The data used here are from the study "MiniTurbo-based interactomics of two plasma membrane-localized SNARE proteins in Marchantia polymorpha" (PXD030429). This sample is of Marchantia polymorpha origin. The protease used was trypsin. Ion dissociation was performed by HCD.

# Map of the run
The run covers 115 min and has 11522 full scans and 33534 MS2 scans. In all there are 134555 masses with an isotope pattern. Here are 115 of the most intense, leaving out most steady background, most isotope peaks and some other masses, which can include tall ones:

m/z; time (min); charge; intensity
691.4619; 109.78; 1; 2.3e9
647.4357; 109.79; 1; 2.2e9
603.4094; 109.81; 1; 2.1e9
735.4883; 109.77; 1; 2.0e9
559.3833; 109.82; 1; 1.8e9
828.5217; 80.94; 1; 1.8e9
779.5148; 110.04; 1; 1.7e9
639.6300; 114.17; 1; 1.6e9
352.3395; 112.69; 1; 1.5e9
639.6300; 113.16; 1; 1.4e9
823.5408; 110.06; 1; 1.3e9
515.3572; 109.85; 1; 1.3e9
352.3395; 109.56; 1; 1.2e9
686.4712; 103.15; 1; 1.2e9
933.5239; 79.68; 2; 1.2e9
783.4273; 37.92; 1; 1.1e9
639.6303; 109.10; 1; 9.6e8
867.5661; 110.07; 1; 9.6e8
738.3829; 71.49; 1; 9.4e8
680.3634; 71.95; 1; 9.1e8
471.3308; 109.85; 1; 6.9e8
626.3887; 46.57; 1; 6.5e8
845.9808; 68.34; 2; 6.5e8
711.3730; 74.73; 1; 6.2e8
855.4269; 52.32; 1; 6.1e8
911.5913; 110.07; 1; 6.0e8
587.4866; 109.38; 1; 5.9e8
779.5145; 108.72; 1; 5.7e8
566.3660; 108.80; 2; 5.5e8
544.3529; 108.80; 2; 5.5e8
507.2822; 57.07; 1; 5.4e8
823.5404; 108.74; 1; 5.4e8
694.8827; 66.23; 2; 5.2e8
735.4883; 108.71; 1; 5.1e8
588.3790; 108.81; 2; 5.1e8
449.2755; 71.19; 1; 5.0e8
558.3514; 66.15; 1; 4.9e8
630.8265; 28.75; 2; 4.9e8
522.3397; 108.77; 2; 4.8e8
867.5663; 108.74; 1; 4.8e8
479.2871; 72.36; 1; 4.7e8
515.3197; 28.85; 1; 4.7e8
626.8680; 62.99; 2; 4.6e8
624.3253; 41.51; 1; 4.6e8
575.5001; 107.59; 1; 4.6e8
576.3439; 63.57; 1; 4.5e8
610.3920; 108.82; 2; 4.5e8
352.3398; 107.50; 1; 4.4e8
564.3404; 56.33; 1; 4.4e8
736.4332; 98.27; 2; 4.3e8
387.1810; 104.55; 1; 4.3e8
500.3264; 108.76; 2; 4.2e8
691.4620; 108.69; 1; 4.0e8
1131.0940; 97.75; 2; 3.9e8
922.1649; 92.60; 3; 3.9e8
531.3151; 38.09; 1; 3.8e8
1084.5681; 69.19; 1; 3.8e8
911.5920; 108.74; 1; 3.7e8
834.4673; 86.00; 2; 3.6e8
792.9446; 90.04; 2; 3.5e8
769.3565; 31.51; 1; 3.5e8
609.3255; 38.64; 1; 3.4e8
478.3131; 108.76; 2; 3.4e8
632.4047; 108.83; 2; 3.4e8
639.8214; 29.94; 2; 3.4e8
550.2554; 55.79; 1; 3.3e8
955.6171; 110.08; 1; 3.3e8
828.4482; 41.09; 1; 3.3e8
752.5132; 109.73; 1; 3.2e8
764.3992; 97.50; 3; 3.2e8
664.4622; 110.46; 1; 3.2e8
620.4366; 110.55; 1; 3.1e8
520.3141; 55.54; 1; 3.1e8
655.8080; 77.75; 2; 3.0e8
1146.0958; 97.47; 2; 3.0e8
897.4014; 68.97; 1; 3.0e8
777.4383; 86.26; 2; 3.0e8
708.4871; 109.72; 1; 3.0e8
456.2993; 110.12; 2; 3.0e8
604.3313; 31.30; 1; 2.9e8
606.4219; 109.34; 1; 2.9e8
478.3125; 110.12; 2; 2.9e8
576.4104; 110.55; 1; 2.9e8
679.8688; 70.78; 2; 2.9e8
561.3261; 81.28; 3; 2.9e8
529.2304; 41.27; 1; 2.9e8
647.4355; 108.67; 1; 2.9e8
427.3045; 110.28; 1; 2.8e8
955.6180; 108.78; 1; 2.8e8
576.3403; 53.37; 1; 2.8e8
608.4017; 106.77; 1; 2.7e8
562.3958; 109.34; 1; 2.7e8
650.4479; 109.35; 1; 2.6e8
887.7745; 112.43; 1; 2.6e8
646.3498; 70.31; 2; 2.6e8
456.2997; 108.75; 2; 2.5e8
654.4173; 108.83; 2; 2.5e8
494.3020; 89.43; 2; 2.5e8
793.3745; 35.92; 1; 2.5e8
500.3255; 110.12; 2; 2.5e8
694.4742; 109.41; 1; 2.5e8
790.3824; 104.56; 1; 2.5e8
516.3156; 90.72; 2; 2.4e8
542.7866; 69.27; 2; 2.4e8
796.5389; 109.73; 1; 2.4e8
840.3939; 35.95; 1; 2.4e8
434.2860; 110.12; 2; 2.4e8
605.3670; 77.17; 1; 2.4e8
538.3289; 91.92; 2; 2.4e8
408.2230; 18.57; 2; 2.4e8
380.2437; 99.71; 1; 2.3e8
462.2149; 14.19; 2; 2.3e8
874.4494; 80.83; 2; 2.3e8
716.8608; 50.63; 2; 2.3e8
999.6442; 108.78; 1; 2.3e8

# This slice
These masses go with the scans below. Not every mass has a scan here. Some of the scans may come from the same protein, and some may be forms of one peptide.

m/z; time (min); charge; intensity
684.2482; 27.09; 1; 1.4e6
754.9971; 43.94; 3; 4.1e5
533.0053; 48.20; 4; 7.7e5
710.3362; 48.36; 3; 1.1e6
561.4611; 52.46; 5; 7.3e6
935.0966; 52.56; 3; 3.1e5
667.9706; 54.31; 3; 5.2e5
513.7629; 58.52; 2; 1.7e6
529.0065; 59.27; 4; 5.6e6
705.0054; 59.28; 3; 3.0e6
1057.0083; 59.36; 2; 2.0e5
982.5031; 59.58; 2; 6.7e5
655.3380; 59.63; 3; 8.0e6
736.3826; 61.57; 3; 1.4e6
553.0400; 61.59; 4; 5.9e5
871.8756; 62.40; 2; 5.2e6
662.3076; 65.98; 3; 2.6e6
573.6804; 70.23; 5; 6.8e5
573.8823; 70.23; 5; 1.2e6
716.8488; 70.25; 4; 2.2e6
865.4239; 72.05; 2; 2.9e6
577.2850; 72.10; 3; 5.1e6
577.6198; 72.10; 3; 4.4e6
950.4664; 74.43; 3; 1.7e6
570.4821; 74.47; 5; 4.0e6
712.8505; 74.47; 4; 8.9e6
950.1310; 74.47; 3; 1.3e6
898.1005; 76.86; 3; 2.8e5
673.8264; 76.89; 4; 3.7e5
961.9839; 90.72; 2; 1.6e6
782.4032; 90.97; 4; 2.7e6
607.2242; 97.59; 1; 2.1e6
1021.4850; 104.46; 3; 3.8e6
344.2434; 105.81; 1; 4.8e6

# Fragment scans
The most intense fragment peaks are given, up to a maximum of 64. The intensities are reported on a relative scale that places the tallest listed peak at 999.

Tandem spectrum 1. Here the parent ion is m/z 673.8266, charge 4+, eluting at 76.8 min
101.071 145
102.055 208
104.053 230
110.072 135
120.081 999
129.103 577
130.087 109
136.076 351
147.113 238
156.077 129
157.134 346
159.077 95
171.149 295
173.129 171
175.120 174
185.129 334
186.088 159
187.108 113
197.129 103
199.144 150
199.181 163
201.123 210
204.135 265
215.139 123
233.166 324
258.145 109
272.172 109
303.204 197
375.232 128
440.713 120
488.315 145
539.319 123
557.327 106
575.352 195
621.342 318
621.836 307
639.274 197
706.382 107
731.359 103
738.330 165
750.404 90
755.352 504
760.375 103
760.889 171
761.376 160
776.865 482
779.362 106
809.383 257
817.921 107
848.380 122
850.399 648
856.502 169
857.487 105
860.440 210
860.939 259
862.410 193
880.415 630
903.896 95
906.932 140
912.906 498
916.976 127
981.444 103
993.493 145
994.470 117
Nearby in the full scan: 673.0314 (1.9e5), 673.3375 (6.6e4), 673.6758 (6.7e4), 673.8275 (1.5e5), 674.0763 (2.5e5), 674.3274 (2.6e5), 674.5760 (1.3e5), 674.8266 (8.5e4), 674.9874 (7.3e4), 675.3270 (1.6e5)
Identified fragments: 101.071 [Imm-Q], 102.055 [a1], 104.053 [Imm-M], 110.072 [Imm-H], 120.081 [Imm-F], 129.103 [y1-H2O], 130.087 [y1-NH3], 147.113 [y1], 157.134 [internal AI-CO], 185.129 [internal AI], 186.088 [internal GQ], 187.108 [y2-NH3], 204.135 [y2], 258.145 [internal EK], 303.204 [y3], 440.713 [b9²⁺], 639.274 [b6], 776.865 [y14²⁺], 779.362 [y7], 809.383 [b8], 850.399 [y15²⁺], 862.410 [b9-H2O], 880.415 [b9], 993.493 [b10]
Sequences that fit: {"ETAHEAVAAIFGQEEKTTTMEDVGK": "confident"}
Protein: VHS domain-containing protein (AXG93_3005s1230, A0A176WLE0)

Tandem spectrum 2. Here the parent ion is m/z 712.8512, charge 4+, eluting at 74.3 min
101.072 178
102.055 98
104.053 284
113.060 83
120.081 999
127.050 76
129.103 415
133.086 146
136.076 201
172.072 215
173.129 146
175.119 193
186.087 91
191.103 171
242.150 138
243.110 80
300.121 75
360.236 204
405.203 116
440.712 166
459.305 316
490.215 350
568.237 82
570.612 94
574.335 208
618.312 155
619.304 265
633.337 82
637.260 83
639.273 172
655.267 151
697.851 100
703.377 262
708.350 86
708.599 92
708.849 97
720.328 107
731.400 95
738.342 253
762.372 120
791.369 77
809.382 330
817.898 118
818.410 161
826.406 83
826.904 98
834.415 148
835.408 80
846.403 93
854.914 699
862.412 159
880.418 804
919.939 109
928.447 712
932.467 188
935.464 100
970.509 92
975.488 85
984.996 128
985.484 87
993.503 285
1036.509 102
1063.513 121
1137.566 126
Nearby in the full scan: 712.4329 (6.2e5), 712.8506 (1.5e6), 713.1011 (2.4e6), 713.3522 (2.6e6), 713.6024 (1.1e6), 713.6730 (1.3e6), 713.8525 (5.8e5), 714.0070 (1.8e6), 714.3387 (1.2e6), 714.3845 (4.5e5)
Relative to scan 1, this peptide measures about 156.10 Da heavier. The peaks in common include scan 1's b6, b8, b9, b9²⁺ and b10. Moved by the same mass, divided by the ion's charge: that scan's y2 to 360.236 (y3 here), y3 to 459.305 (y4 here), y7 to 935.464 (y8 here), y14²⁺ to 854.914 (y15²⁺ here), y15²⁺ to 928.447 (y16²⁺ here).
Identified fragments: 101.072 [Imm-Q], 102.055 [a1], 104.053 [Imm-M], 120.081 [Imm-F], 175.119 [y1], 186.087 [internal GQ], 242.150 [internal AVA], 360.236 [y3], 440.712 [b9²⁺], 459.305 [y4], 568.237 [b5], 574.335 [y5], 619.304 [y16³⁺], 633.337 [y11²⁺], 639.273 [b6], 697.851 [y12²⁺], 703.377 [y6], 708.350 [precursor-H2O⁴⁺], 708.599 [precursor-NH3⁴⁺], 708.849 [precursor-NH3⁴⁺ isotope], 720.328 [b7-H2O], 738.342 [b7], 762.372 [y13²⁺], 791.369 [b8-H2O], 809.382 [b8], 826.406 [y14²⁺], 826.904 [y14²⁺ isotope], 834.415 [y7], 846.403 [y15-NH3²⁺], 854.914 [y15²⁺], 862.412 [b9-H2O], 880.418 [b9], 919.939 [y16-NH3²⁺], 928.447 [y16²⁺], 935.464 [y8], 975.488 [b10-H2O], 984.996 [y17²⁺], 993.503 [b10], 1036.509 [y9], 1137.566 [y10]
Sequences that fit: {"ETAHEAVAAIFGQEEKTTTMEDVGKR": "confident"}
Protein: VHS domain-containing protein (AXG93_3005s1230, A0A176WLE0)

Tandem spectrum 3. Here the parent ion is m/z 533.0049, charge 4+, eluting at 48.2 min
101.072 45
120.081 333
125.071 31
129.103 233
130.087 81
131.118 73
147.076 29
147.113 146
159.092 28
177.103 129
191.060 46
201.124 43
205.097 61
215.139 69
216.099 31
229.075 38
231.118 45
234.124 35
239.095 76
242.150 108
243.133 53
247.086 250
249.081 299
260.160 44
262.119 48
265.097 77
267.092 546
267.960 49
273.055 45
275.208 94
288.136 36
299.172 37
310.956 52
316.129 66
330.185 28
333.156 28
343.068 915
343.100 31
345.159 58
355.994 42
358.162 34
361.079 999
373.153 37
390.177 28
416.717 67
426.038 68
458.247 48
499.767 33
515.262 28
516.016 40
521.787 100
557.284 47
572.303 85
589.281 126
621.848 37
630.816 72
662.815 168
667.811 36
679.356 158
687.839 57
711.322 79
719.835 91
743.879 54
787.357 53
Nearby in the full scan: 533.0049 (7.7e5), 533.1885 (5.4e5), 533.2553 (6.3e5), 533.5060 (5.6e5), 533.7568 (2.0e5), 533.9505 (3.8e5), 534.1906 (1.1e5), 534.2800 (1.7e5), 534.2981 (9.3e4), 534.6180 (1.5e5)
Identified fragments: 101.072 [Imm-Q], 120.081 [Imm-F], 129.103 [y1-H2O], 130.087 [y1-NH3], 147.113 [y1], 242.150 [b2], 275.208 [y2], 299.172 [b3], 458.247 [y7²⁺], 557.284 [y9-CH4SO²⁺], 589.281 [y9²⁺], 630.816 [y10-CH4SO²⁺], 662.815 [y10²⁺], 687.839 [y11-CH4SO²⁺], 711.322 [y11-NH3²⁺], 719.835 [y11²⁺]
Sequences that fit: {"IQGFGSTNFDM(ox)PREEEKK": "probable"}
Protein: VHS domain-containing protein (AXG93_3005s1230, A0A176WLE0)

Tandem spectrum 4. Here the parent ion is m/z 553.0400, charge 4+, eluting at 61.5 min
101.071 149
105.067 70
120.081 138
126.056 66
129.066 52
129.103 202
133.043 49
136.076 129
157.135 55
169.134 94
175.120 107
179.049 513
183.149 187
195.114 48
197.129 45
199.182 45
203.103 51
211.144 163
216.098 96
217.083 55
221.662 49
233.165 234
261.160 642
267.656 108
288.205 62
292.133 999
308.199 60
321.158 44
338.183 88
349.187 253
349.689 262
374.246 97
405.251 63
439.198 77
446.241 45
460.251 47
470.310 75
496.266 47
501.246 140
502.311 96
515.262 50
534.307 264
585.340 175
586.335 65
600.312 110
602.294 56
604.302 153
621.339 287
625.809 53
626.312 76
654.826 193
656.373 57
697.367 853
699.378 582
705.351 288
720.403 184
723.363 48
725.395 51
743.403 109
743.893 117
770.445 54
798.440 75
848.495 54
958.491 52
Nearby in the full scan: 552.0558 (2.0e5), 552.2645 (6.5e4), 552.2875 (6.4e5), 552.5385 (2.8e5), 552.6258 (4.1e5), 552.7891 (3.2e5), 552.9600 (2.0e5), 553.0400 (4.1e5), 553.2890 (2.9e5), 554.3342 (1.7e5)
Identified fragments: 136.076 [Imm-Y], 175.120 [y1], 267.656 [y4²⁺], 321.158 [y2-NH3], 338.183 [y2], 470.310 [b4], 534.307 [y4], 585.340 [b5], 604.302 [y10²⁺], 621.339 [y5], 654.826 [y11²⁺], 699.378 [b6], 705.351 [y12²⁺], 720.403 [y6], 798.440 [b7], 848.495 [y7]
Sequences that fit: {"SRLIDNVTTDEDKVSPVYR picked at isotope +2": "confident"}
Protein: VHS domain-containing protein (AXG93_3005s1230, A0A176WLE0)

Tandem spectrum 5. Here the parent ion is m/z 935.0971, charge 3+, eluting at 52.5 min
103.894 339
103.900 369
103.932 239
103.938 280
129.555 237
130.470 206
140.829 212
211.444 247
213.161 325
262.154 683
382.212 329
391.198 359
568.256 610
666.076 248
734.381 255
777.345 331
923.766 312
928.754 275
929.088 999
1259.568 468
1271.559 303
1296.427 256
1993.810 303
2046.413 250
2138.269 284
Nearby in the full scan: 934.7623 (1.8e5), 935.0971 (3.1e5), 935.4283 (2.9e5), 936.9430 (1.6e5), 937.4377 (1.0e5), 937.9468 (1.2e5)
Identified fragments: 262.154 [y2], 391.198 [y3], 568.256 [y10²⁺], 777.345 [y7], 928.754 [precursor-H2O³⁺], 929.088 [precursor-NH3³⁺]
Sequences that fit: {"ERPFEKEEIAHWDSRDAEADESR picked at isotope +1": "possible"}
Protein: VHS domain-containing protein (AXG93_3005s1230, A0A176WLE0), if the peptide is right

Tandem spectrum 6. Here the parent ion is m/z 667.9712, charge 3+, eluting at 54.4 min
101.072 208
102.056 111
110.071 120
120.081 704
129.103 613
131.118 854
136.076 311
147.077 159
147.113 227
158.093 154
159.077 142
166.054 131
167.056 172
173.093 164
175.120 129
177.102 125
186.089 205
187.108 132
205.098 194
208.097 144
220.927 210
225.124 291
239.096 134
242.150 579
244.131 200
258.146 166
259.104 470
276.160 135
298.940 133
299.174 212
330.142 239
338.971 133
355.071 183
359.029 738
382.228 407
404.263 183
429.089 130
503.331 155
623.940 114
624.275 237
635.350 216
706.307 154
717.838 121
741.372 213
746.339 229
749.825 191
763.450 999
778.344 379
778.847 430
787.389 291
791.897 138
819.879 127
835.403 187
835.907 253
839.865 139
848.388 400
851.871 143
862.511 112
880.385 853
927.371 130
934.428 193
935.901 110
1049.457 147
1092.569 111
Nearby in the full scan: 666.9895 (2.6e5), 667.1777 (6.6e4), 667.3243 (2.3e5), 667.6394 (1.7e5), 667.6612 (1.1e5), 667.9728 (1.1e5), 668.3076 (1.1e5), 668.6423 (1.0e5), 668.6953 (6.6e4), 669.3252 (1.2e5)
Identified fragments: 101.072 [Imm-Q], 102.056 [Imm-E], 120.081 [Imm-F], 129.103 [y1-H2O], 147.113 [y1], 225.124 [b2-NH3], 242.150 [b2], 258.146 [y2-H2O], 276.160 [y2], 299.174 [b3], 706.307 [y11²⁺], 746.339 [y13-CH4SO²⁺], 749.825 [y12²⁺], 778.344 [y13²⁺], 778.847 [y13²⁺ isotope], 787.389 [y6], 819.879 [y14-CH4SO²⁺], 848.388 [y15-CH4SO²⁺], 851.871 [y14²⁺], 880.385 [y15²⁺], 934.428 [y7], 935.901 [y16-NH3²⁺], 1049.457 [y8]
Sequences that fit: {"IQGFGSTNFDM(ox)PREEEK picked at isotope +1": "confident"}
Protein: VHS domain-containing protein (AXG93_3005s1230, A0A176WLE0)

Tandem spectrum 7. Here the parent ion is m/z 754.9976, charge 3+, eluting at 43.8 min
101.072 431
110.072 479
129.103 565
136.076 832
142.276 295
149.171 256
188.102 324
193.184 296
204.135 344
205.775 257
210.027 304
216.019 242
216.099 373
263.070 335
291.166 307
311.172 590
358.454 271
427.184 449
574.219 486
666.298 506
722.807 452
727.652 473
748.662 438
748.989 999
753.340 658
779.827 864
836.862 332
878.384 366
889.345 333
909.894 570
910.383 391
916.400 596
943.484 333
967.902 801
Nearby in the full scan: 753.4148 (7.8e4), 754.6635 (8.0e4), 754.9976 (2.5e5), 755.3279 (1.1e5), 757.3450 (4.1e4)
Identified fragments: 101.072 [a1], 110.072 [Imm-H], 129.103 [y1-H2O], 136.076 [Imm-Y], 188.102 [a2], 204.135 [y2], 216.099 [b2], 263.070 [internal DM(ox)], 291.166 [y3], 311.172 [b3-H2O], 427.184 [b4-NH3], 574.219 [b5-NH3], 666.298 [y8], 722.807 [y14²⁺], 748.662 [precursor-H2O³⁺], 748.989 [precursor-NH3³⁺], 753.340 [y9], 779.827 [y15²⁺], 909.894 [y17²⁺], 916.400 [y10]
Sequences that fit: {"QSIDM(ox)INNYNHYSGSSSGSGK picked at isotope +1": "probable"}
Protein: VHS domain-containing protein (AXG93_3005s1230, A0A176WLE0)

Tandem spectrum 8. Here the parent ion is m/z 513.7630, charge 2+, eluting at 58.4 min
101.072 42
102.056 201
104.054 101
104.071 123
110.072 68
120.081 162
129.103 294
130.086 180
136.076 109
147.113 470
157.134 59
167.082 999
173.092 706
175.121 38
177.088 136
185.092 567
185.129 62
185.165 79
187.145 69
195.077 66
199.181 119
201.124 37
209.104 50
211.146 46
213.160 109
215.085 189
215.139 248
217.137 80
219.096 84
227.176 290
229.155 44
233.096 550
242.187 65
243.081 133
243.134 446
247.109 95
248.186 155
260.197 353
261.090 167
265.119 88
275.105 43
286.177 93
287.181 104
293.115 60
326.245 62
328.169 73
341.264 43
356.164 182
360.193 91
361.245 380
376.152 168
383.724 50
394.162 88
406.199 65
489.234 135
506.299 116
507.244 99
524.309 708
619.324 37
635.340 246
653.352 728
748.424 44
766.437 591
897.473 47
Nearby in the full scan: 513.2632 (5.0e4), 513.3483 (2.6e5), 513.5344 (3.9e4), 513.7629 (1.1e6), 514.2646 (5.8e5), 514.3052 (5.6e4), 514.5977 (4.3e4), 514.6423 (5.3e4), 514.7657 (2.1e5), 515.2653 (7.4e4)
Identified fragments: 102.056 [a1], 104.054 [Imm-M], 129.103 [y1-H2O], 130.086 [y1-NH3], 136.076 [Imm-Y], 147.113 [y1], 187.145 [internal TL-CO], 215.139 [internal TL], 233.096 [a2], 242.187 [y2-H2O], 243.081 [b2-H2O], 243.134 [internal LE], 247.109 [internal YT-H2O], 260.197 [y2], 261.090 [b2], 265.119 [internal YT], 275.105 [internal EY-H2O], 293.115 [internal EY], 356.164 [b3-H2O], 361.245 [y3], 376.152 [internal EYT-H2O], 383.724 [y6²⁺], 394.162 [internal EYT], 406.199 [internal LEY], 506.299 [y4-H2O], 507.244 [internal LEYT], 524.309 [y4], 635.340 [y5-H2O], 653.352 [y5], 748.424 [y6-H2O], 766.437 [y6], 897.473 [y7]
Sequences that fit: {"EMLEYTLK": "confident"}
Protein: VHS domain-containing protein (AXG93_3005s1230, A0A176WLE0)

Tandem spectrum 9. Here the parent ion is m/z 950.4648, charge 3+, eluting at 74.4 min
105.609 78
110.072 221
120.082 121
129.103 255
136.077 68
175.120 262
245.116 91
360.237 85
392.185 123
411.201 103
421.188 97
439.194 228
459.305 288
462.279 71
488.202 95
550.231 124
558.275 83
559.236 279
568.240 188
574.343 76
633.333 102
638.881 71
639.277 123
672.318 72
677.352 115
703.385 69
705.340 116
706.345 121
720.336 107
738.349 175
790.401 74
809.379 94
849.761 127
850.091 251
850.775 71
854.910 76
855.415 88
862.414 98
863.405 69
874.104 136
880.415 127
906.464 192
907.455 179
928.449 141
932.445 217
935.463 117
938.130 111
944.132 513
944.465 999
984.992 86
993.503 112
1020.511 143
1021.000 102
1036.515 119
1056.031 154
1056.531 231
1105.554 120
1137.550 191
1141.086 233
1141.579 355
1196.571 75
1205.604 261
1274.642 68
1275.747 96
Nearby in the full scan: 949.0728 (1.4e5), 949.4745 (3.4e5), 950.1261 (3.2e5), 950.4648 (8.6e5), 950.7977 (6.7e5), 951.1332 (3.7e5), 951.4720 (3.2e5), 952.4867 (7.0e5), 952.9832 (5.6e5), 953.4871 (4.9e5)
Identified fragments: 110.072 [Imm-H], 120.082 [Imm-F], 175.120 [y1], 360.237 [y3], 411.201 [a4], 421.188 [b4-H2O], 439.194 [b4], 459.305 [y4], 550.231 [b5-H2O], 568.240 [b5], 633.333 [y11²⁺], 639.277 [b6], 703.385 [y6], 720.336 [b7-H2O], 738.349 [b7], 809.379 [b8], 849.761 [y23³⁺], 850.091 [y23³⁺ isotope], 854.910 [y15²⁺], 855.415 [y15²⁺ isotope], 862.414 [b9-H2O], 880.415 [b9], 928.449 [y16²⁺], 935.463 [y8], 944.132 [precursor-H2O³⁺], 944.465 [precursor-NH3³⁺], 984.992 [y17²⁺], 993.503 [b10], 1020.511 [y18²⁺], 1036.515 [y9], 1056.031 [y19²⁺], 1056.531 [y19²⁺ isotope], 1105.554 [y20²⁺], 1137.550 [y10], 1141.086 [y21²⁺], 1141.579 [y21²⁺ isotope], 1205.604 [y22²⁺]
Sequences that fit: {"ETAHEAVAAIFGQEEKTTTMEDVGKR picked at isotope +1": "confident"}
Protein: VHS domain-containing protein (AXG93_3005s1230, A0A176WLE0)

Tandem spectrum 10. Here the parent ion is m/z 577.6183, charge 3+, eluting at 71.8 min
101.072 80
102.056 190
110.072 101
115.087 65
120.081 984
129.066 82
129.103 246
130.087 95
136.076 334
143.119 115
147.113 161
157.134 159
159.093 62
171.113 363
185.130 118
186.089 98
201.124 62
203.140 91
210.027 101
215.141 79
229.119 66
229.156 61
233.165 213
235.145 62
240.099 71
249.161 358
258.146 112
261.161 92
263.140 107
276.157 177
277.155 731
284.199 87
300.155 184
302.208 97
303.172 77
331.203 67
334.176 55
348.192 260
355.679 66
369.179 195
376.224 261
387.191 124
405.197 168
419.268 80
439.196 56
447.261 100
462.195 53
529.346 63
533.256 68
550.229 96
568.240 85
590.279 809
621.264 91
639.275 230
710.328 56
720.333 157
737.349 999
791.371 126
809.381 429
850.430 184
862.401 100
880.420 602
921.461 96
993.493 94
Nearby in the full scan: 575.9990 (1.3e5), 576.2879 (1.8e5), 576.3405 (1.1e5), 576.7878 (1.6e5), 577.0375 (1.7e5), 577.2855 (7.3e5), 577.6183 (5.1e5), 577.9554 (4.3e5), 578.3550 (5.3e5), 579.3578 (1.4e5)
Identified fragments: 101.072 [Imm-Q], 102.056 [a1], 110.072 [Imm-H], 120.081 [Imm-F], 129.103 [y1-H2O], 130.087 [y1-NH3], 143.119 [internal AV-CO], 147.113 [y1], 157.134 [internal AI-CO], 171.113 [internal AV], 185.130 [internal AI], 186.089 [internal GQ], 233.165 [internal IF-CO], 258.146 [y2-H2O], 261.161 [internal IF], 276.157 [y2], 300.155 [internal EAV], 369.179 [y6²⁺], 387.191 [y3-H2O], 405.197 [y3], 439.196 [b4], 533.256 [y4], 550.229 [b5-H2O], 568.240 [b5], 590.279 [y5], 621.264 [b6-H2O], 639.275 [b6], 720.333 [b7-H2O], 737.349 [y6], 791.371 [b8-H2O], 809.381 [b8], 850.430 [y7], 862.401 [b9-H2O], 880.420 [b9], 921.461 [y8], 993.493 [b10]
Sequences that fit: {"ETAHEAVAAIFGQEEK picked at isotope +1": "confident"}
Protein: VHS domain-containing protein (AXG93_3005s1230, A0A176WLE0)

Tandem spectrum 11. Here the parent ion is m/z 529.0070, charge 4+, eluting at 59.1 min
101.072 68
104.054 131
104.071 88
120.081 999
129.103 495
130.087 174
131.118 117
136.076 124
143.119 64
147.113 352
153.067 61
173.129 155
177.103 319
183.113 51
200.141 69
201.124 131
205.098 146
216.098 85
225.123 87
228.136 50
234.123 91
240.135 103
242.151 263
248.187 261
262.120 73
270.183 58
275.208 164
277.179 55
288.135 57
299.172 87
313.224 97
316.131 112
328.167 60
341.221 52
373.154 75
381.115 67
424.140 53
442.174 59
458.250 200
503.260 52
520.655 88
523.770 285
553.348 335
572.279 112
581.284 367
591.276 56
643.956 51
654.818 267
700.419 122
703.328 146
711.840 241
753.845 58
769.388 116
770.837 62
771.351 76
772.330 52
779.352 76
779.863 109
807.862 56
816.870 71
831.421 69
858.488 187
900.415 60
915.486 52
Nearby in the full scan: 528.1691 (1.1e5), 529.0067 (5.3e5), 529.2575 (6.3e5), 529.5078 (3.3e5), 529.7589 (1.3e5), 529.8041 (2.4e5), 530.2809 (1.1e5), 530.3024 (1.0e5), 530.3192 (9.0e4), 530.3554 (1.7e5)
Compared with scan 3, the neutral mass is about 15.99 Da lighter. The peaks in common include that scan's b2, b3, y1, y2 and y7²⁺. Moved by the same mass, divided by the ion's charge: scan 3's y9²⁺ to 581.284, y10²⁺ to 654.818, y11²⁺ to 711.840.
Identified fragments: 101.072 [Imm-Q], 104.054 [Imm-M], 120.081 [Imm-F], 129.103 [y1-H2O], 130.087 [y1-NH3], 147.113 [y1], 177.103 [internal GF-CO], 205.098 [internal GF], 216.098 [internal TN], 225.123 [b2-NH3], 234.123 [internal NF-CO], 242.151 [b2], 262.120 [internal NF], 275.208 [y2], 299.172 [b3], 458.250 [y7²⁺], 503.260 [b5], 523.770 [y8²⁺], 572.279 [b6-H2O], 581.284 [y9²⁺], 654.818 [y10²⁺], 703.328 [y11-NH3²⁺], 711.840 [y11²⁺], 753.845 [y12-NH3²⁺], 769.388 [internal PREEEK], 915.486 [y7]
Sequences that fit: {"IQGFGSTNFDMPREEEKK": "confident"}
Protein: VHS domain-containing protein (AXG93_3005s1230, A0A176WLE0)

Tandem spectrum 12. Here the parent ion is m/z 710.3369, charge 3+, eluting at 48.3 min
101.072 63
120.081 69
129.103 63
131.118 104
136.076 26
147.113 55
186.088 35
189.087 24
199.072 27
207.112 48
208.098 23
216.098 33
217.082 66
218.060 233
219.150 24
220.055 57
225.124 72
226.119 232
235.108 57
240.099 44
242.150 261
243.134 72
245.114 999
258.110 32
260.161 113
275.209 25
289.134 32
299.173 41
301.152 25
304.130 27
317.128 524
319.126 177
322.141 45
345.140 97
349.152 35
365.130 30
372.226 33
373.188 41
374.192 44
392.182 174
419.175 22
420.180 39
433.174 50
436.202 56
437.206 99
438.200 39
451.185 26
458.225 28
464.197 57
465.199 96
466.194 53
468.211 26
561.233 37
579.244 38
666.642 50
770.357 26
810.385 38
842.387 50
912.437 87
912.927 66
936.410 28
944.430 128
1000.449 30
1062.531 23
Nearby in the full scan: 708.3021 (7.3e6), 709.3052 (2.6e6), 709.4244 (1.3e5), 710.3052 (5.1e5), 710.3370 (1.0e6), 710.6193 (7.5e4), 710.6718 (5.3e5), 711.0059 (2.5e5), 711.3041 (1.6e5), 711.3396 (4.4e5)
Same neutral mass as scan 3, in a different charge state and at about the same time. Shared peaks include scan 3's b2, b3, y1 and y2.
Identified fragments: 101.072 [Imm-Q], 120.081 [Imm-F], 129.103 [y1-H2O], 147.113 [y1], 225.124 [b2-NH3], 242.150 [b2], 275.209 [y2], 299.173 [b3], 770.357 [y12²⁺], 810.385 [y14-CH4SO²⁺], 842.387 [y14²⁺], 912.437 [y16-CH4SO²⁺], 944.430 [y16²⁺], 1062.531 [y8]
Sequences that fit: {"IQGFGSTNFDM(ox)PREEEKK": "probable"}
Protein: VHS domain-containing protein (AXG93_3005s1230, A0A176WLE0)

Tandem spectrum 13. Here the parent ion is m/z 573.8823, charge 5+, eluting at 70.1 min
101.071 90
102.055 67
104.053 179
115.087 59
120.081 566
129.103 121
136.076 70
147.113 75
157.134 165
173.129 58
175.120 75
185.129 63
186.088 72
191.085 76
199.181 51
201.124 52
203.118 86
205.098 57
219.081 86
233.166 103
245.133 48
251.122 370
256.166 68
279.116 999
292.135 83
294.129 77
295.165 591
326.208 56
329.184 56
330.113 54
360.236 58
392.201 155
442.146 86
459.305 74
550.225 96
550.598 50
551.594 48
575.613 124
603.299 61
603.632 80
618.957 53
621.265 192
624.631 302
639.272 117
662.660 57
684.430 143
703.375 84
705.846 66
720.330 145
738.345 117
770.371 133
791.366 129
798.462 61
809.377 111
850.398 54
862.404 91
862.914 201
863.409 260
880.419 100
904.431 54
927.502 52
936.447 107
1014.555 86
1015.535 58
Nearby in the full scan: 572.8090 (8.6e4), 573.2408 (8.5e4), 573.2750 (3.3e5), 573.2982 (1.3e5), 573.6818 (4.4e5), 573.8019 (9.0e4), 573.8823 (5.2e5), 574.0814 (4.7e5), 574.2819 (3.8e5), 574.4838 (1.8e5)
Identified fragments: 101.071 [Imm-Q], 102.055 [a1], 104.053 [Imm-M], 120.081 [Imm-F], 175.120 [y1], 256.166 [internal AAI], 360.236 [y3], 459.305 [y4], 550.225 [b5-H2O], 575.613 [y15³⁺], 621.265 [b6-H2O], 624.631 [y16³⁺], 639.272 [b6], 703.375 [y6], 705.846 [y12²⁺], 720.330 [b7-H2O], 738.345 [b7], 770.371 [y13²⁺], 791.366 [b8-H2O], 809.377 [b8], 862.404 [b9-H2O], 862.914 [y15²⁺], 863.409 [y15²⁺ isotope], 880.419 [b9], 936.447 [y16²⁺]
Sequences that fit: {"ETAHEAVAAIFGQEEKTTTM(ox)EDVGKR picked at isotope +1": "confident"}
Protein: VHS domain-containing protein (AXG93_3005s1230, A0A176WLE0)

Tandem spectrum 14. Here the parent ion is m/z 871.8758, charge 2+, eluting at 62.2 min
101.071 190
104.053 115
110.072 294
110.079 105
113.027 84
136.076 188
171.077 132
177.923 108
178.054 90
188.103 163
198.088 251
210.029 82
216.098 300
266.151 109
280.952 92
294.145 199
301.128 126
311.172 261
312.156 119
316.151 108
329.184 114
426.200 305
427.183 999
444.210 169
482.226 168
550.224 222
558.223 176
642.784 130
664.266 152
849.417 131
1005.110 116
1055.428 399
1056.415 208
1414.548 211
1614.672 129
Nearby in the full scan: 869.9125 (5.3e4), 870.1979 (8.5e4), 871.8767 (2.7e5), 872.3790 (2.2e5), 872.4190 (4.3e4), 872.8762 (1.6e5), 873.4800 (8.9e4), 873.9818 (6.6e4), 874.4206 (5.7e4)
Identified fragments: 101.071 [a1], 104.053 [Imm-M], 110.072 [Imm-H], 136.076 [Imm-Y], 188.103 [a2], 198.088 [b2-H2O], 216.098 [b2], 301.128 [internal HY], 311.172 [b3-H2O], 312.156 [b3-NH3], 316.151 [internal SID], 329.184 [b3], 426.200 [b4-H2O], 427.183 [b4-NH3], 444.210 [b4], 550.224 [y5], 558.223 [b5-NH3], 664.266 [y6], 1055.428 [y9], 1414.548 [y12], 1614.672 [y14]
Sequences that fit: {"QSIDMINNYNHYSGS": "confident"}
Protein: VHS domain-containing protein (AXG93_3005s1230, A0A176WLE0)

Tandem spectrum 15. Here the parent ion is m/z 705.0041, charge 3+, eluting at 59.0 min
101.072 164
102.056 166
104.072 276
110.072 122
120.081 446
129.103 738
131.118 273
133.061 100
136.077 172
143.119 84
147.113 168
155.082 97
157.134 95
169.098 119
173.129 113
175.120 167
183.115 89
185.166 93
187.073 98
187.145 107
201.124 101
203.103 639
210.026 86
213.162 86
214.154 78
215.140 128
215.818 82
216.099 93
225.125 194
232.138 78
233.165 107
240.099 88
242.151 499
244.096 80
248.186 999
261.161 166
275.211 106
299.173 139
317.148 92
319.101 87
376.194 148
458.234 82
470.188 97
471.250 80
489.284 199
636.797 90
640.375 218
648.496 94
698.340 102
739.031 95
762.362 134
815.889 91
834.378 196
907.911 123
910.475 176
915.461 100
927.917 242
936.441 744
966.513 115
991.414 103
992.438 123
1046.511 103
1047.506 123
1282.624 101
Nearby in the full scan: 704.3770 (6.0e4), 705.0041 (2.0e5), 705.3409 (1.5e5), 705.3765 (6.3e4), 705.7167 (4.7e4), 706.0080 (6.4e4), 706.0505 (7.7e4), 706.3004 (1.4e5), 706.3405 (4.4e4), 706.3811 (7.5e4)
The same neutral mass as scan 11, at another charge and at about the same time. Recurring here: that scan's b2, b3, y1 and y2.
Identified fragments: 101.072 [Imm-Q], 102.056 [Imm-E], 120.081 [Imm-F], 129.103 [y1-H2O], 147.113 [y1], 214.154 [a2], 225.125 [b2-NH3], 242.151 [b2], 275.211 [y2], 299.173 [b3], 762.362 [y12²⁺], 834.378 [y14²⁺], 907.911 [y15²⁺], 927.917 [y16-NH3²⁺], 936.441 [y16²⁺], 1046.511 [y8], 1047.506 [y8 isotope]
Sequences that fit: {"IQGFGSTNFDMPREEEKK": "probable"}
Protein: VHS domain-containing protein (AXG93_3005s1230, A0A176WLE0)

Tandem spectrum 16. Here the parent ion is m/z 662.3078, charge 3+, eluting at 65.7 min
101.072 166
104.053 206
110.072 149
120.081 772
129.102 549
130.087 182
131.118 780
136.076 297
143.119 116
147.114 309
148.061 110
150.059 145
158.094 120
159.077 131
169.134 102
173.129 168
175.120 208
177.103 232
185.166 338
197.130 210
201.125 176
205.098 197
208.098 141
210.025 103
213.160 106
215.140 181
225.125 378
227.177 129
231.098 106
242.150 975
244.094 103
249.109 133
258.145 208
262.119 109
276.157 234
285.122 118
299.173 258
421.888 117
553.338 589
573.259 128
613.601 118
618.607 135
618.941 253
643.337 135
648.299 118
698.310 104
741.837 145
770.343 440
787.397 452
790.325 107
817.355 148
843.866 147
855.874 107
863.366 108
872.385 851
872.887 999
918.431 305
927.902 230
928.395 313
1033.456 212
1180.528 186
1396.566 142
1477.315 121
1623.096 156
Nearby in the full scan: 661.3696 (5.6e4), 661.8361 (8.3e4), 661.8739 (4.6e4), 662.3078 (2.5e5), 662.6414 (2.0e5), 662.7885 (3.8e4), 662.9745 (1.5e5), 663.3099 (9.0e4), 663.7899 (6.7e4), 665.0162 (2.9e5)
Compared with scan 15, the neutral mass is about 128.09 Da lighter. Shared peaks include that scan's b2, b3 and y1. Moved by the same mass, divided by the ion's charge: that scan's y8 to 918.431 (y7 here), y12²⁺ to 698.310 (y11²⁺ here), y14²⁺ to 770.343 (y13²⁺ here), y15²⁺ to 843.866 (y14²⁺ here), y16²⁺ to 872.385 (y15²⁺ here).
Identified fragments: 101.072 [Imm-Q], 104.053 [Imm-M], 120.081 [Imm-F], 129.102 [y1-H2O], 130.087 [y1-NH3], 147.114 [y1], 177.103 [internal GF-CO], 205.098 [internal GF], 225.125 [b2-NH3], 242.150 [b2], 258.145 [y2-H2O], 262.119 [internal NF], 276.157 [y2], 299.173 [b3], 573.259 [b6-NH3], 698.310 [y11²⁺], 741.837 [y12²⁺], 770.343 [y13²⁺], 787.397 [y6], 843.866 [y14²⁺], 863.366 [y15-H2O²⁺], 872.385 [y15²⁺], 872.887 [y15²⁺ isotope], 918.431 [y7], 927.902 [y16-NH3²⁺], 1033.456 [y8], 1180.528 [y9]
Sequences that fit: {"IQGFGSTNFDMPREEEK": "confident"}
Protein: VHS domain-containing protein (AXG93_3005s1230, A0A176WLE0)

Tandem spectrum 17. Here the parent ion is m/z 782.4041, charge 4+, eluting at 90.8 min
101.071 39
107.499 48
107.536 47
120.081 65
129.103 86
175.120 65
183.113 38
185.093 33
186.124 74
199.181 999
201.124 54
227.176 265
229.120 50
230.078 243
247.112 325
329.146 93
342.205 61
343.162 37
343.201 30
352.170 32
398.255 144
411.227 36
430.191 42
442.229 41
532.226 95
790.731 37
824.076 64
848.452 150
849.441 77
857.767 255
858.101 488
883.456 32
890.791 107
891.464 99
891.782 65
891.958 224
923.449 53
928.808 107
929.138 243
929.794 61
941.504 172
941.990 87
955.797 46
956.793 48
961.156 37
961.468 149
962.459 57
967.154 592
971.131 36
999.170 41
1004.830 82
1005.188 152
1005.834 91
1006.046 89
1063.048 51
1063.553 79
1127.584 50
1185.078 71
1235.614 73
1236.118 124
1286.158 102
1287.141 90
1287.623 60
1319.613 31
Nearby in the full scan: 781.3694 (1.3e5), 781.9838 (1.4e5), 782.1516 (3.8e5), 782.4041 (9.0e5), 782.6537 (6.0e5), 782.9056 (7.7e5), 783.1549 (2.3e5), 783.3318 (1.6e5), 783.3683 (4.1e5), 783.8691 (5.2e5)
Identified fragments: 120.081 [Imm-F], 175.120 [y1], 183.113 [internal VT-H2O], 185.093 [internal SP], 199.181 [a2], 201.124 [internal VT], 227.176 [b2], 229.120 [internal ID], 230.078 [internal DN], 329.146 [internal DNV], 342.205 [b3], 343.162 [internal IDN], 343.201 [internal DKV], 442.229 [internal IDNV], 824.076 [y20³⁺], 848.452 [y13²⁺], 857.767 [y21³⁺], 858.101 [y21³⁺ isotope], 883.456 [y14-NH3²⁺], 890.791 [y22³⁺], 891.958 [y14²⁺], 928.808 [y23³⁺], 929.138 [y23³⁺ isotope], 941.504 [y15²⁺], 967.154 [y24³⁺], 1004.830 [y25³⁺], 1063.048 [y17²⁺], 1063.553 [y17²⁺ isotope], 1127.584 [y18²⁺], 1185.078 [y19²⁺], 1235.614 [y20²⁺], 1236.118 [y20²⁺ isotope], 1286.158 [y21²⁺], 1287.141 [b22-NH3²⁺]
Sequences that fit: {"LIDNVTTDEDKVSPVYRLEEIC(cam)TFLR picked at isotope +1": "confident"}
Protein: VHS domain-containing protein (AXG93_3005s1230, A0A176WLE0)

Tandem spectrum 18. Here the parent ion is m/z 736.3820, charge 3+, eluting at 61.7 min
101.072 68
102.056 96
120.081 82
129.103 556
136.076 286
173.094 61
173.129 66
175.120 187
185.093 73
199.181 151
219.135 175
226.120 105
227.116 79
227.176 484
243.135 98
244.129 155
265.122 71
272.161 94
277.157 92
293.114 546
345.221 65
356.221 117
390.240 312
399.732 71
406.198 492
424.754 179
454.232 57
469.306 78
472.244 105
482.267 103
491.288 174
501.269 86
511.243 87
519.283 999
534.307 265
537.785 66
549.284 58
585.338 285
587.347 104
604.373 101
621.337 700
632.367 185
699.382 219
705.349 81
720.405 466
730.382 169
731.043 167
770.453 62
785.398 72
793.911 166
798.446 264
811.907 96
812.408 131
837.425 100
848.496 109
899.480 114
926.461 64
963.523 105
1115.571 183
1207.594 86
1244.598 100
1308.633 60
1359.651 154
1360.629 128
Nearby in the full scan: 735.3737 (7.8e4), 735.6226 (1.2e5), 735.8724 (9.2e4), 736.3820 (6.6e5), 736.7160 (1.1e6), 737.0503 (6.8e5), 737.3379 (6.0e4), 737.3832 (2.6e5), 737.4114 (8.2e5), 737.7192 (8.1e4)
Identified fragments: 102.056 [Imm-E], 136.076 [Imm-Y], 175.120 [y1], 185.093 [internal SP], 199.181 [internal LI-CO], 227.116 [b2-NH3], 227.176 [internal LI], 244.129 [internal DK], 399.732 [b7²⁺], 424.754 [y7²⁺], 472.244 [internal EDKV], 482.267 [y8²⁺], 534.307 [y4], 537.785 [y9-H2O²⁺], 549.284 [b10-H2O²⁺], 585.338 [b5], 621.337 [y5], 699.382 [b6], 705.349 [y12²⁺], 720.405 [y6], 730.382 [precursor-H2O³⁺], 770.453 [a7], 785.398 [b14-NH3²⁺], 793.911 [b14²⁺], 798.446 [b7], 811.907 [y14²⁺], 812.408 [y14²⁺ isotope], 837.425 [b15²⁺], 848.496 [y7], 899.480 [b8], 926.461 [b17-H2O²⁺], 963.523 [y8], 1115.571 [b10], 1207.594 [y10], 1244.598 [b11], 1308.633 [y11], 1359.651 [b12]
Sequences that fit: {"SRLIDNVTTDEDKVSPVYR": "confident"}
Protein: VHS domain-containing protein (AXG93_3005s1230, A0A176WLE0)

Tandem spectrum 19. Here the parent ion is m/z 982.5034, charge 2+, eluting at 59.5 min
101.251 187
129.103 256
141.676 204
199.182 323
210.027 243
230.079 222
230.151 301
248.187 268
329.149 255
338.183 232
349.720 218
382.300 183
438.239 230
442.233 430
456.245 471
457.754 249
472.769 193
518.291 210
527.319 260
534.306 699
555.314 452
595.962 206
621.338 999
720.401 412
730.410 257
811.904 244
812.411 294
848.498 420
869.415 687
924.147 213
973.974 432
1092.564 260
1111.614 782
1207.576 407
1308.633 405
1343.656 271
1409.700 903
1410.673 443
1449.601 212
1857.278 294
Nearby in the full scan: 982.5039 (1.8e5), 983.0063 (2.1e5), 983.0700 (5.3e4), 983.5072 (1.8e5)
Compared with scan 18, this peptide measures about 243.13 Da lighter. The peaks in common include that scan's y4, y5, y6, y7, y10, y11 and y14²⁺. Shifted by that mass: scan 18's b6 to 456.245 (b4 here), b7 to 555.314 (b5 here).
Identified fragments: 199.182 [a2], 230.079 [internal DN], 338.183 [y2], 438.239 [b4-H2O], 456.245 [b4], 527.319 [a5], 534.306 [y4], 555.314 [b5], 621.338 [y5], 720.401 [y6], 811.904 [y14²⁺], 812.411 [y14²⁺ isotope], 848.498 [y7], 869.415 [y15²⁺], 973.974 [precursor-NH3²⁺], 1092.564 [y9], 1207.576 [y10], 1308.633 [y11], 1343.656 [b12], 1409.700 [y12]
Sequences that fit: {"LIDNVTTDEDKVSPVYR": "confident"}
Protein: VHS domain-containing protein (AXG93_3005s1230, A0A176WLE0)

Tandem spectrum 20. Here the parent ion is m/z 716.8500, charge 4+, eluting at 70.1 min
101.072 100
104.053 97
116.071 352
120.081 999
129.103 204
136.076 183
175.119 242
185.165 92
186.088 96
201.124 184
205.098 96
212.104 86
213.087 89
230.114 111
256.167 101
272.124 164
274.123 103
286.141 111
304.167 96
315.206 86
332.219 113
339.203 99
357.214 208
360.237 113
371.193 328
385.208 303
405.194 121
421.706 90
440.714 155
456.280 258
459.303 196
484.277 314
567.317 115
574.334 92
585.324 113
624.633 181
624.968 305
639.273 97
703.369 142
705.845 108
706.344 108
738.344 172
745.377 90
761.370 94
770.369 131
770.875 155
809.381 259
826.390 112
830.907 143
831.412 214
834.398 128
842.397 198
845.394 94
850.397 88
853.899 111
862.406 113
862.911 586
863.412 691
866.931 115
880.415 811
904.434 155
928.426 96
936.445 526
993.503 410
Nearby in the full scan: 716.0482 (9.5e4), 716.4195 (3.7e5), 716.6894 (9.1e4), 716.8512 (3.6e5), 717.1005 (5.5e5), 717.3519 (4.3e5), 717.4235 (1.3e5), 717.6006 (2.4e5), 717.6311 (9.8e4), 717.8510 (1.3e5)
Against scan 2, this peptide measures about 16.00 Da heavier. Shared peaks include that scan's b9, b9²⁺, b10, y1, y3, y4, y5 and y6. Moved by the same mass, divided by the ion's charge: scan 2's y12²⁺ to 705.845, y13²⁺ to 770.369, y14²⁺ to 834.398, y15²⁺ to 862.911, y16²⁺ to 936.445.
Identified fragments: 101.072 [Imm-Q], 104.053 [Imm-M], 120.081 [Imm-F], 175.119 [y1], 186.088 [internal GQ], 205.098 [internal FG], 213.087 [b2-H2O], 256.167 [internal AAI], 272.124 [internal DVG], 360.237 [y3], 371.193 [internal EAVA], 405.194 [b8²⁺], 440.714 [b9²⁺], 459.303 [y4], 574.334 [y5], 624.633 [y16³⁺], 624.968 [y16³⁺ isotope], 639.273 [b6], 703.369 [y6], 705.845 [y12²⁺], 706.344 [y12²⁺ isotope], 738.344 [b7], 761.370 [y13-H2O²⁺], 770.369 [y13²⁺], 770.875 [y13²⁺ isotope], 809.381 [b8], 830.907 [y15-CH4SO²⁺], 831.412 [y15-CH4SO²⁺ isotope], 834.398 [y14²⁺], 853.899 [y15-H2O²⁺], 862.406 [b9-H2O], 862.911 [y15²⁺], 863.412 [y15²⁺ isotope], 880.415 [b9], 936.445 [y16²⁺], 993.503 [b10]
Sequences that fit: {"ETAHEAVAAIFGQEEKTTTM(ox)EDVGKR": "confident"}
Protein: VHS domain-containing protein (AXG93_3005s1230, A0A176WLE0)

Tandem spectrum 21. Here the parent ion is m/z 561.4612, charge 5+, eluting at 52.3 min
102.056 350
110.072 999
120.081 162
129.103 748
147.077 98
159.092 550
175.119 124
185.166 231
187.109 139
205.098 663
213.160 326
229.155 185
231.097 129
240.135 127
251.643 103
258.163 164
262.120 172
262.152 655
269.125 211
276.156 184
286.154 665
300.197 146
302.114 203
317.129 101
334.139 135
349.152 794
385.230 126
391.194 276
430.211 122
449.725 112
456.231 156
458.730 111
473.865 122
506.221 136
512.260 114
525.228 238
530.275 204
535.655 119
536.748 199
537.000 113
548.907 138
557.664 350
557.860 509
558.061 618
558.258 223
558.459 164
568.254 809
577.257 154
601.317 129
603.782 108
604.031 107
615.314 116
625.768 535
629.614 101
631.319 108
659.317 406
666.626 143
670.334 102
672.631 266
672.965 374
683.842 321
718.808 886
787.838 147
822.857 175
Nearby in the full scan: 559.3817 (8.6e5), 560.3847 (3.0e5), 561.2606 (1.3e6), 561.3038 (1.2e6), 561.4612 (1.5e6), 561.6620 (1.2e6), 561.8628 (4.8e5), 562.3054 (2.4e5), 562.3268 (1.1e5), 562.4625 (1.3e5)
Identified fragments: 102.056 [a1], 110.072 [Imm-H], 120.081 [Imm-F], 159.092 [Imm-W], 175.119 [y1], 262.152 [y2], 269.125 [b2-NH3], 286.154 [b2], 302.114 [internal WD], 391.194 [y3], 449.725 [b7-H2O²⁺], 456.231 [b11³⁺], 458.730 [b7²⁺], 506.221 [y4], 512.260 [b4-H2O], 525.228 [y13³⁺], 530.275 [b4], 548.907 [y14³⁺], 557.664 [precursor-H2O⁵⁺], 557.860 [precursor-NH3⁵⁺], 558.061 [precursor-NH3⁵⁺ isotope], 558.258 [precursor-NH3⁵⁺ 2nd isotope], 558.459 [precursor-NH3⁵⁺ 3rd isotope], 568.254 [y10²⁺], 577.257 [y5], 615.314 [b10²⁺], 625.768 [y11²⁺], 629.614 [y16³⁺], 631.319 [a5], 659.317 [b5], 672.631 [y17³⁺], 672.965 [y17³⁺ isotope], 683.842 [b11²⁺], 718.808 [y12²⁺], 822.857 [y14²⁺]
Sequences that fit: {"ERPFEKEEIAHWDSRDAEADESR picked at isotope +1": "confident"}
Protein: VHS domain-containing protein (AXG93_3005s1230, A0A176WLE0)

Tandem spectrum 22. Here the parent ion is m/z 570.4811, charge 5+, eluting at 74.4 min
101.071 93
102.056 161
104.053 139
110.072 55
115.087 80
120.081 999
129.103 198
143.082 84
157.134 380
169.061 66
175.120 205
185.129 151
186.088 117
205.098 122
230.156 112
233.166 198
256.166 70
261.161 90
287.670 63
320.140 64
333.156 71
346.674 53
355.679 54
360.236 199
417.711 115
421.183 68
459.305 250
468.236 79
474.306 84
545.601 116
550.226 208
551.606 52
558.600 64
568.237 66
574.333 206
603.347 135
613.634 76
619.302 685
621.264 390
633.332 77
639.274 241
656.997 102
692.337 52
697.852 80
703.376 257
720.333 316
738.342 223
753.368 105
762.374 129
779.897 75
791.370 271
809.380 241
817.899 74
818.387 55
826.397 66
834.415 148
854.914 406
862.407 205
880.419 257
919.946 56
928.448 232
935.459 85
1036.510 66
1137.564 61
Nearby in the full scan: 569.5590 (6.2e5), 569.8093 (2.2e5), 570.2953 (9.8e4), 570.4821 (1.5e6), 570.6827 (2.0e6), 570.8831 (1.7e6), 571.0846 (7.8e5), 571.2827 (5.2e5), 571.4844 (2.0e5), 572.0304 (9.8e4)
Same neutral mass as scan 2, in a different charge state and at about the same time. The peaks in common include scan 2's y10, y11²⁺, y12²⁺, y13²⁺, y14²⁺, y15²⁺, y16²⁺ and y16³⁺.
Identified fragments: 101.071 [Imm-Q], 102.056 [a1], 104.053 [Imm-M], 110.072 [Imm-H], 115.087 [internal AA-CO], 120.081 [Imm-F], 143.082 [internal AA], 157.134 [internal AI-CO], 175.120 [y1], 185.129 [internal AI], 186.088 [internal GQ], 205.098 [internal FG], 230.156 [y4²⁺], 233.166 [internal IF-CO], 256.166 [internal AAI], 261.161 [internal IF], 287.670 [y5²⁺], 320.140 [b6²⁺], 333.156 [internal FGQ], 360.236 [y3], 417.711 [y7²⁺], 421.183 [b4-H2O], 459.305 [y4], 468.236 [y8²⁺], 550.226 [b5-H2O], 568.237 [b5], 574.333 [y5], 619.302 [y16³⁺], 621.264 [b6-H2O], 633.332 [y11²⁺], 639.274 [b6], 656.997 [y17³⁺], 697.852 [y12²⁺], 703.376 [y6], 720.333 [b7-H2O], 738.342 [b7], 753.368 [y13-H2O²⁺], 762.374 [y13²⁺], 791.370 [b8-H2O], 809.380 [b8], 826.397 [y14²⁺], 834.415 [y7], 854.914 [y15²⁺], 862.407 [b9-H2O], 880.419 [b9], 928.448 [y16²⁺], 935.459 [y8], 1036.510 [y9], 1137.564 [y10]
Sequences that fit: {"ETAHEAVAAIFGQEEKTTTMEDVGKR": "confident"}
Protein: VHS domain-containing protein (AXG93_3005s1230, A0A176WLE0)

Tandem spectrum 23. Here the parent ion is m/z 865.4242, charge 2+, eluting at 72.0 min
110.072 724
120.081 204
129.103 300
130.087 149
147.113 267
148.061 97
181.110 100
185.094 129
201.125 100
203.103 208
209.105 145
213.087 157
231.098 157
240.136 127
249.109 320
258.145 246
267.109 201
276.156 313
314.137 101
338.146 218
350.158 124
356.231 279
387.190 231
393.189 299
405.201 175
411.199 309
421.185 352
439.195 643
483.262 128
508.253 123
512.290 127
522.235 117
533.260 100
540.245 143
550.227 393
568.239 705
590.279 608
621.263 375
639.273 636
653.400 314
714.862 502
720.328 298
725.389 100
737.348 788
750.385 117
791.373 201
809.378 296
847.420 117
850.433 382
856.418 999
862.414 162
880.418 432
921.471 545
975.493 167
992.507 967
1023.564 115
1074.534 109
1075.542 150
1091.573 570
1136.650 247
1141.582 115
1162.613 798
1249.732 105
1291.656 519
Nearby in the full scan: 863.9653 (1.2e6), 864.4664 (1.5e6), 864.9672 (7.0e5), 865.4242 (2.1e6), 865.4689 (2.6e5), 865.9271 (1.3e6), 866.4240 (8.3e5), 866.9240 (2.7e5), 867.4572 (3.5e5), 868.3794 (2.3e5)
Against scan 1, the neutral mass is about 962.44 Da lighter. The peaks in common include that scan's b6, b8, b9 and y1.
Identified fragments: 110.072 [Imm-H], 120.081 [Imm-F], 129.103 [y1-H2O], 130.087 [y1-NH3], 147.113 [y1], 181.110 [internal AH-CO], 203.103 [a2], 209.105 [internal AH], 213.087 [b2-H2O], 231.098 [b2], 258.145 [y2-H2O], 267.109 [internal HE], 276.156 [y2], 338.146 [internal AHE], 387.190 [y3-H2O], 405.201 [y3], 411.199 [a4], 421.185 [b4-H2O], 439.195 [b4], 533.260 [y4], 540.245 [a5], 550.227 [b5-H2O], 568.239 [b5], 590.279 [y5], 621.263 [b6-H2O], 639.273 [b6], 714.862 [y13²⁺], 720.328 [b7-H2O], 737.348 [y6], 750.385 [y14²⁺], 791.373 [b8-H2O], 809.378 [b8], 850.433 [y7], 856.418 [precursor-H2O²⁺], 862.414 [b9-H2O], 880.418 [b9], 921.471 [y8], 975.493 [b10-H2O], 992.507 [y9], 1091.573 [y10], 1162.613 [y11], 1291.656 [y12]
Sequences that fit: {"ETAHEAVAAIFGQEEK": "confident"}
Protein: VHS domain-containing protein (AXG93_3005s1230, A0A176WLE0)

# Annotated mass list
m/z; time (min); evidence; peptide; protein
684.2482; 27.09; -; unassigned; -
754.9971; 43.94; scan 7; QSIDM(ox)INNYNHYSGSSSGSGK picked at isotope +1; VHS domain-containing protein (A0A176WLE0)
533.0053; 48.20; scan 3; IQGFGSTNFDM(ox)PREEEKK; VHS domain-containing protein (A0A176WLE0)
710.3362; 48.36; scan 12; IQGFGSTNFDM(ox)PREEEKK; VHS domain-containing protein (A0A176WLE0)
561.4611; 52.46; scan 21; ERPFEKEEIAHWDSRDAEADESR picked at isotope +1; VHS domain-containing protein (A0A176WLE0)
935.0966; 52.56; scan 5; ERPFEKEEIAHWDSRDAEADESR picked at isotope +1 (uncertain); VHS domain-containing protein (A0A176WLE0), if the peptide is right
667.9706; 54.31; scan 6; IQGFGSTNFDM(ox)PREEEK picked at isotope +1; VHS domain-containing protein (A0A176WLE0)
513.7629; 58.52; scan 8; EMLEYTLK; VHS domain-containing protein (A0A176WLE0)
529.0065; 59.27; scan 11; IQGFGSTNFDMPREEEKK; VHS domain-containing protein (A0A176WLE0)
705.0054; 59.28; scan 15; IQGFGSTNFDMPREEEKK; VHS domain-containing protein (A0A176WLE0)
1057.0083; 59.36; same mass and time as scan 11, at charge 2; IQGFGSTNFDMPREEEKK; VHS domain-containing protein (A0A176WLE0)
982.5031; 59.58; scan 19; LIDNVTTDEDKVSPVYR; VHS domain-containing protein (A0A176WLE0)
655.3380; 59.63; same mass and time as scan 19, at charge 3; LIDNVTTDEDKVSPVYR; VHS domain-containing protein (A0A176WLE0)
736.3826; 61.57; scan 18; SRLIDNVTTDEDKVSPVYR; VHS domain-containing protein (A0A176WLE0)
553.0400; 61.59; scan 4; SRLIDNVTTDEDKVSPVYR picked at isotope +2; VHS domain-containing protein (A0A176WLE0)
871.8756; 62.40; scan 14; QSIDMINNYNHYSGS; VHS domain-containing protein (A0A176WLE0)
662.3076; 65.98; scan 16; IQGFGSTNFDMPREEEK; VHS domain-containing protein (A0A176WLE0)
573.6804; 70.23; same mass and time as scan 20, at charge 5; ETAHEAVAAIFGQEEKTTTM(ox)EDVGKR; VHS domain-containing protein (A0A176WLE0)
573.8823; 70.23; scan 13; ETAHEAVAAIFGQEEKTTTM(ox)EDVGKR picked at isotope +1; VHS domain-containing protein (A0A176WLE0)
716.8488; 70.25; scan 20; ETAHEAVAAIFGQEEKTTTM(ox)EDVGKR; VHS domain-containing protein (A0A176WLE0)
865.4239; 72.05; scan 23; ETAHEAVAAIFGQEEK; VHS domain-containing protein (A0A176WLE0)
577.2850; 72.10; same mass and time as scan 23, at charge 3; ETAHEAVAAIFGQEEK; VHS domain-containing protein (A0A176WLE0)
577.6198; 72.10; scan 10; ETAHEAVAAIFGQEEK picked at isotope +1; VHS domain-containing protein (A0A176WLE0)
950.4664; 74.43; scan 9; ETAHEAVAAIFGQEEKTTTMEDVGKR picked at isotope +1; VHS domain-containing protein (A0A176WLE0)
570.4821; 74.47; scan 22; ETAHEAVAAIFGQEEKTTTMEDVGKR; VHS domain-containing protein (A0A176WLE0)
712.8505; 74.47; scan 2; ETAHEAVAAIFGQEEKTTTMEDVGKR; VHS domain-containing protein (A0A176WLE0)
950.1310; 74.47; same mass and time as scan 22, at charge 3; ETAHEAVAAIFGQEEKTTTMEDVGKR; VHS domain-containing protein (A0A176WLE0)
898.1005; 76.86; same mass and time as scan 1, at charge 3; ETAHEAVAAIFGQEEKTTTMEDVGK; VHS domain-containing protein (A0A176WLE0)
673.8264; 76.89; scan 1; ETAHEAVAAIFGQEEKTTTMEDVGK; VHS domain-containing protein (A0A176WLE0)
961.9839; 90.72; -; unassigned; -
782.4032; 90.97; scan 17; LIDNVTTDEDKVSPVYRLEEIC(cam)TFLR picked at isotope +1; VHS domain-containing protein (A0A176WLE0)
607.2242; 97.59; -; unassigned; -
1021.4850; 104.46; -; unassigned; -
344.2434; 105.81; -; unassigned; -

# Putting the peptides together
- Scans 1, 2, 3, 4, 6, 7, 8, 9, 10, 11, 12, 13, 14, 15, 16, 17, 18, 19, 20, 21, 22 and 23: 12 peptides of VHS domain-containing protein (AXG93_3005s1230, A0A176WLE0). These scans cover residues 14-41, 50-57, 120-163, 179-199 and 219-241 of its 727 residues. Scan 5 may belong here too.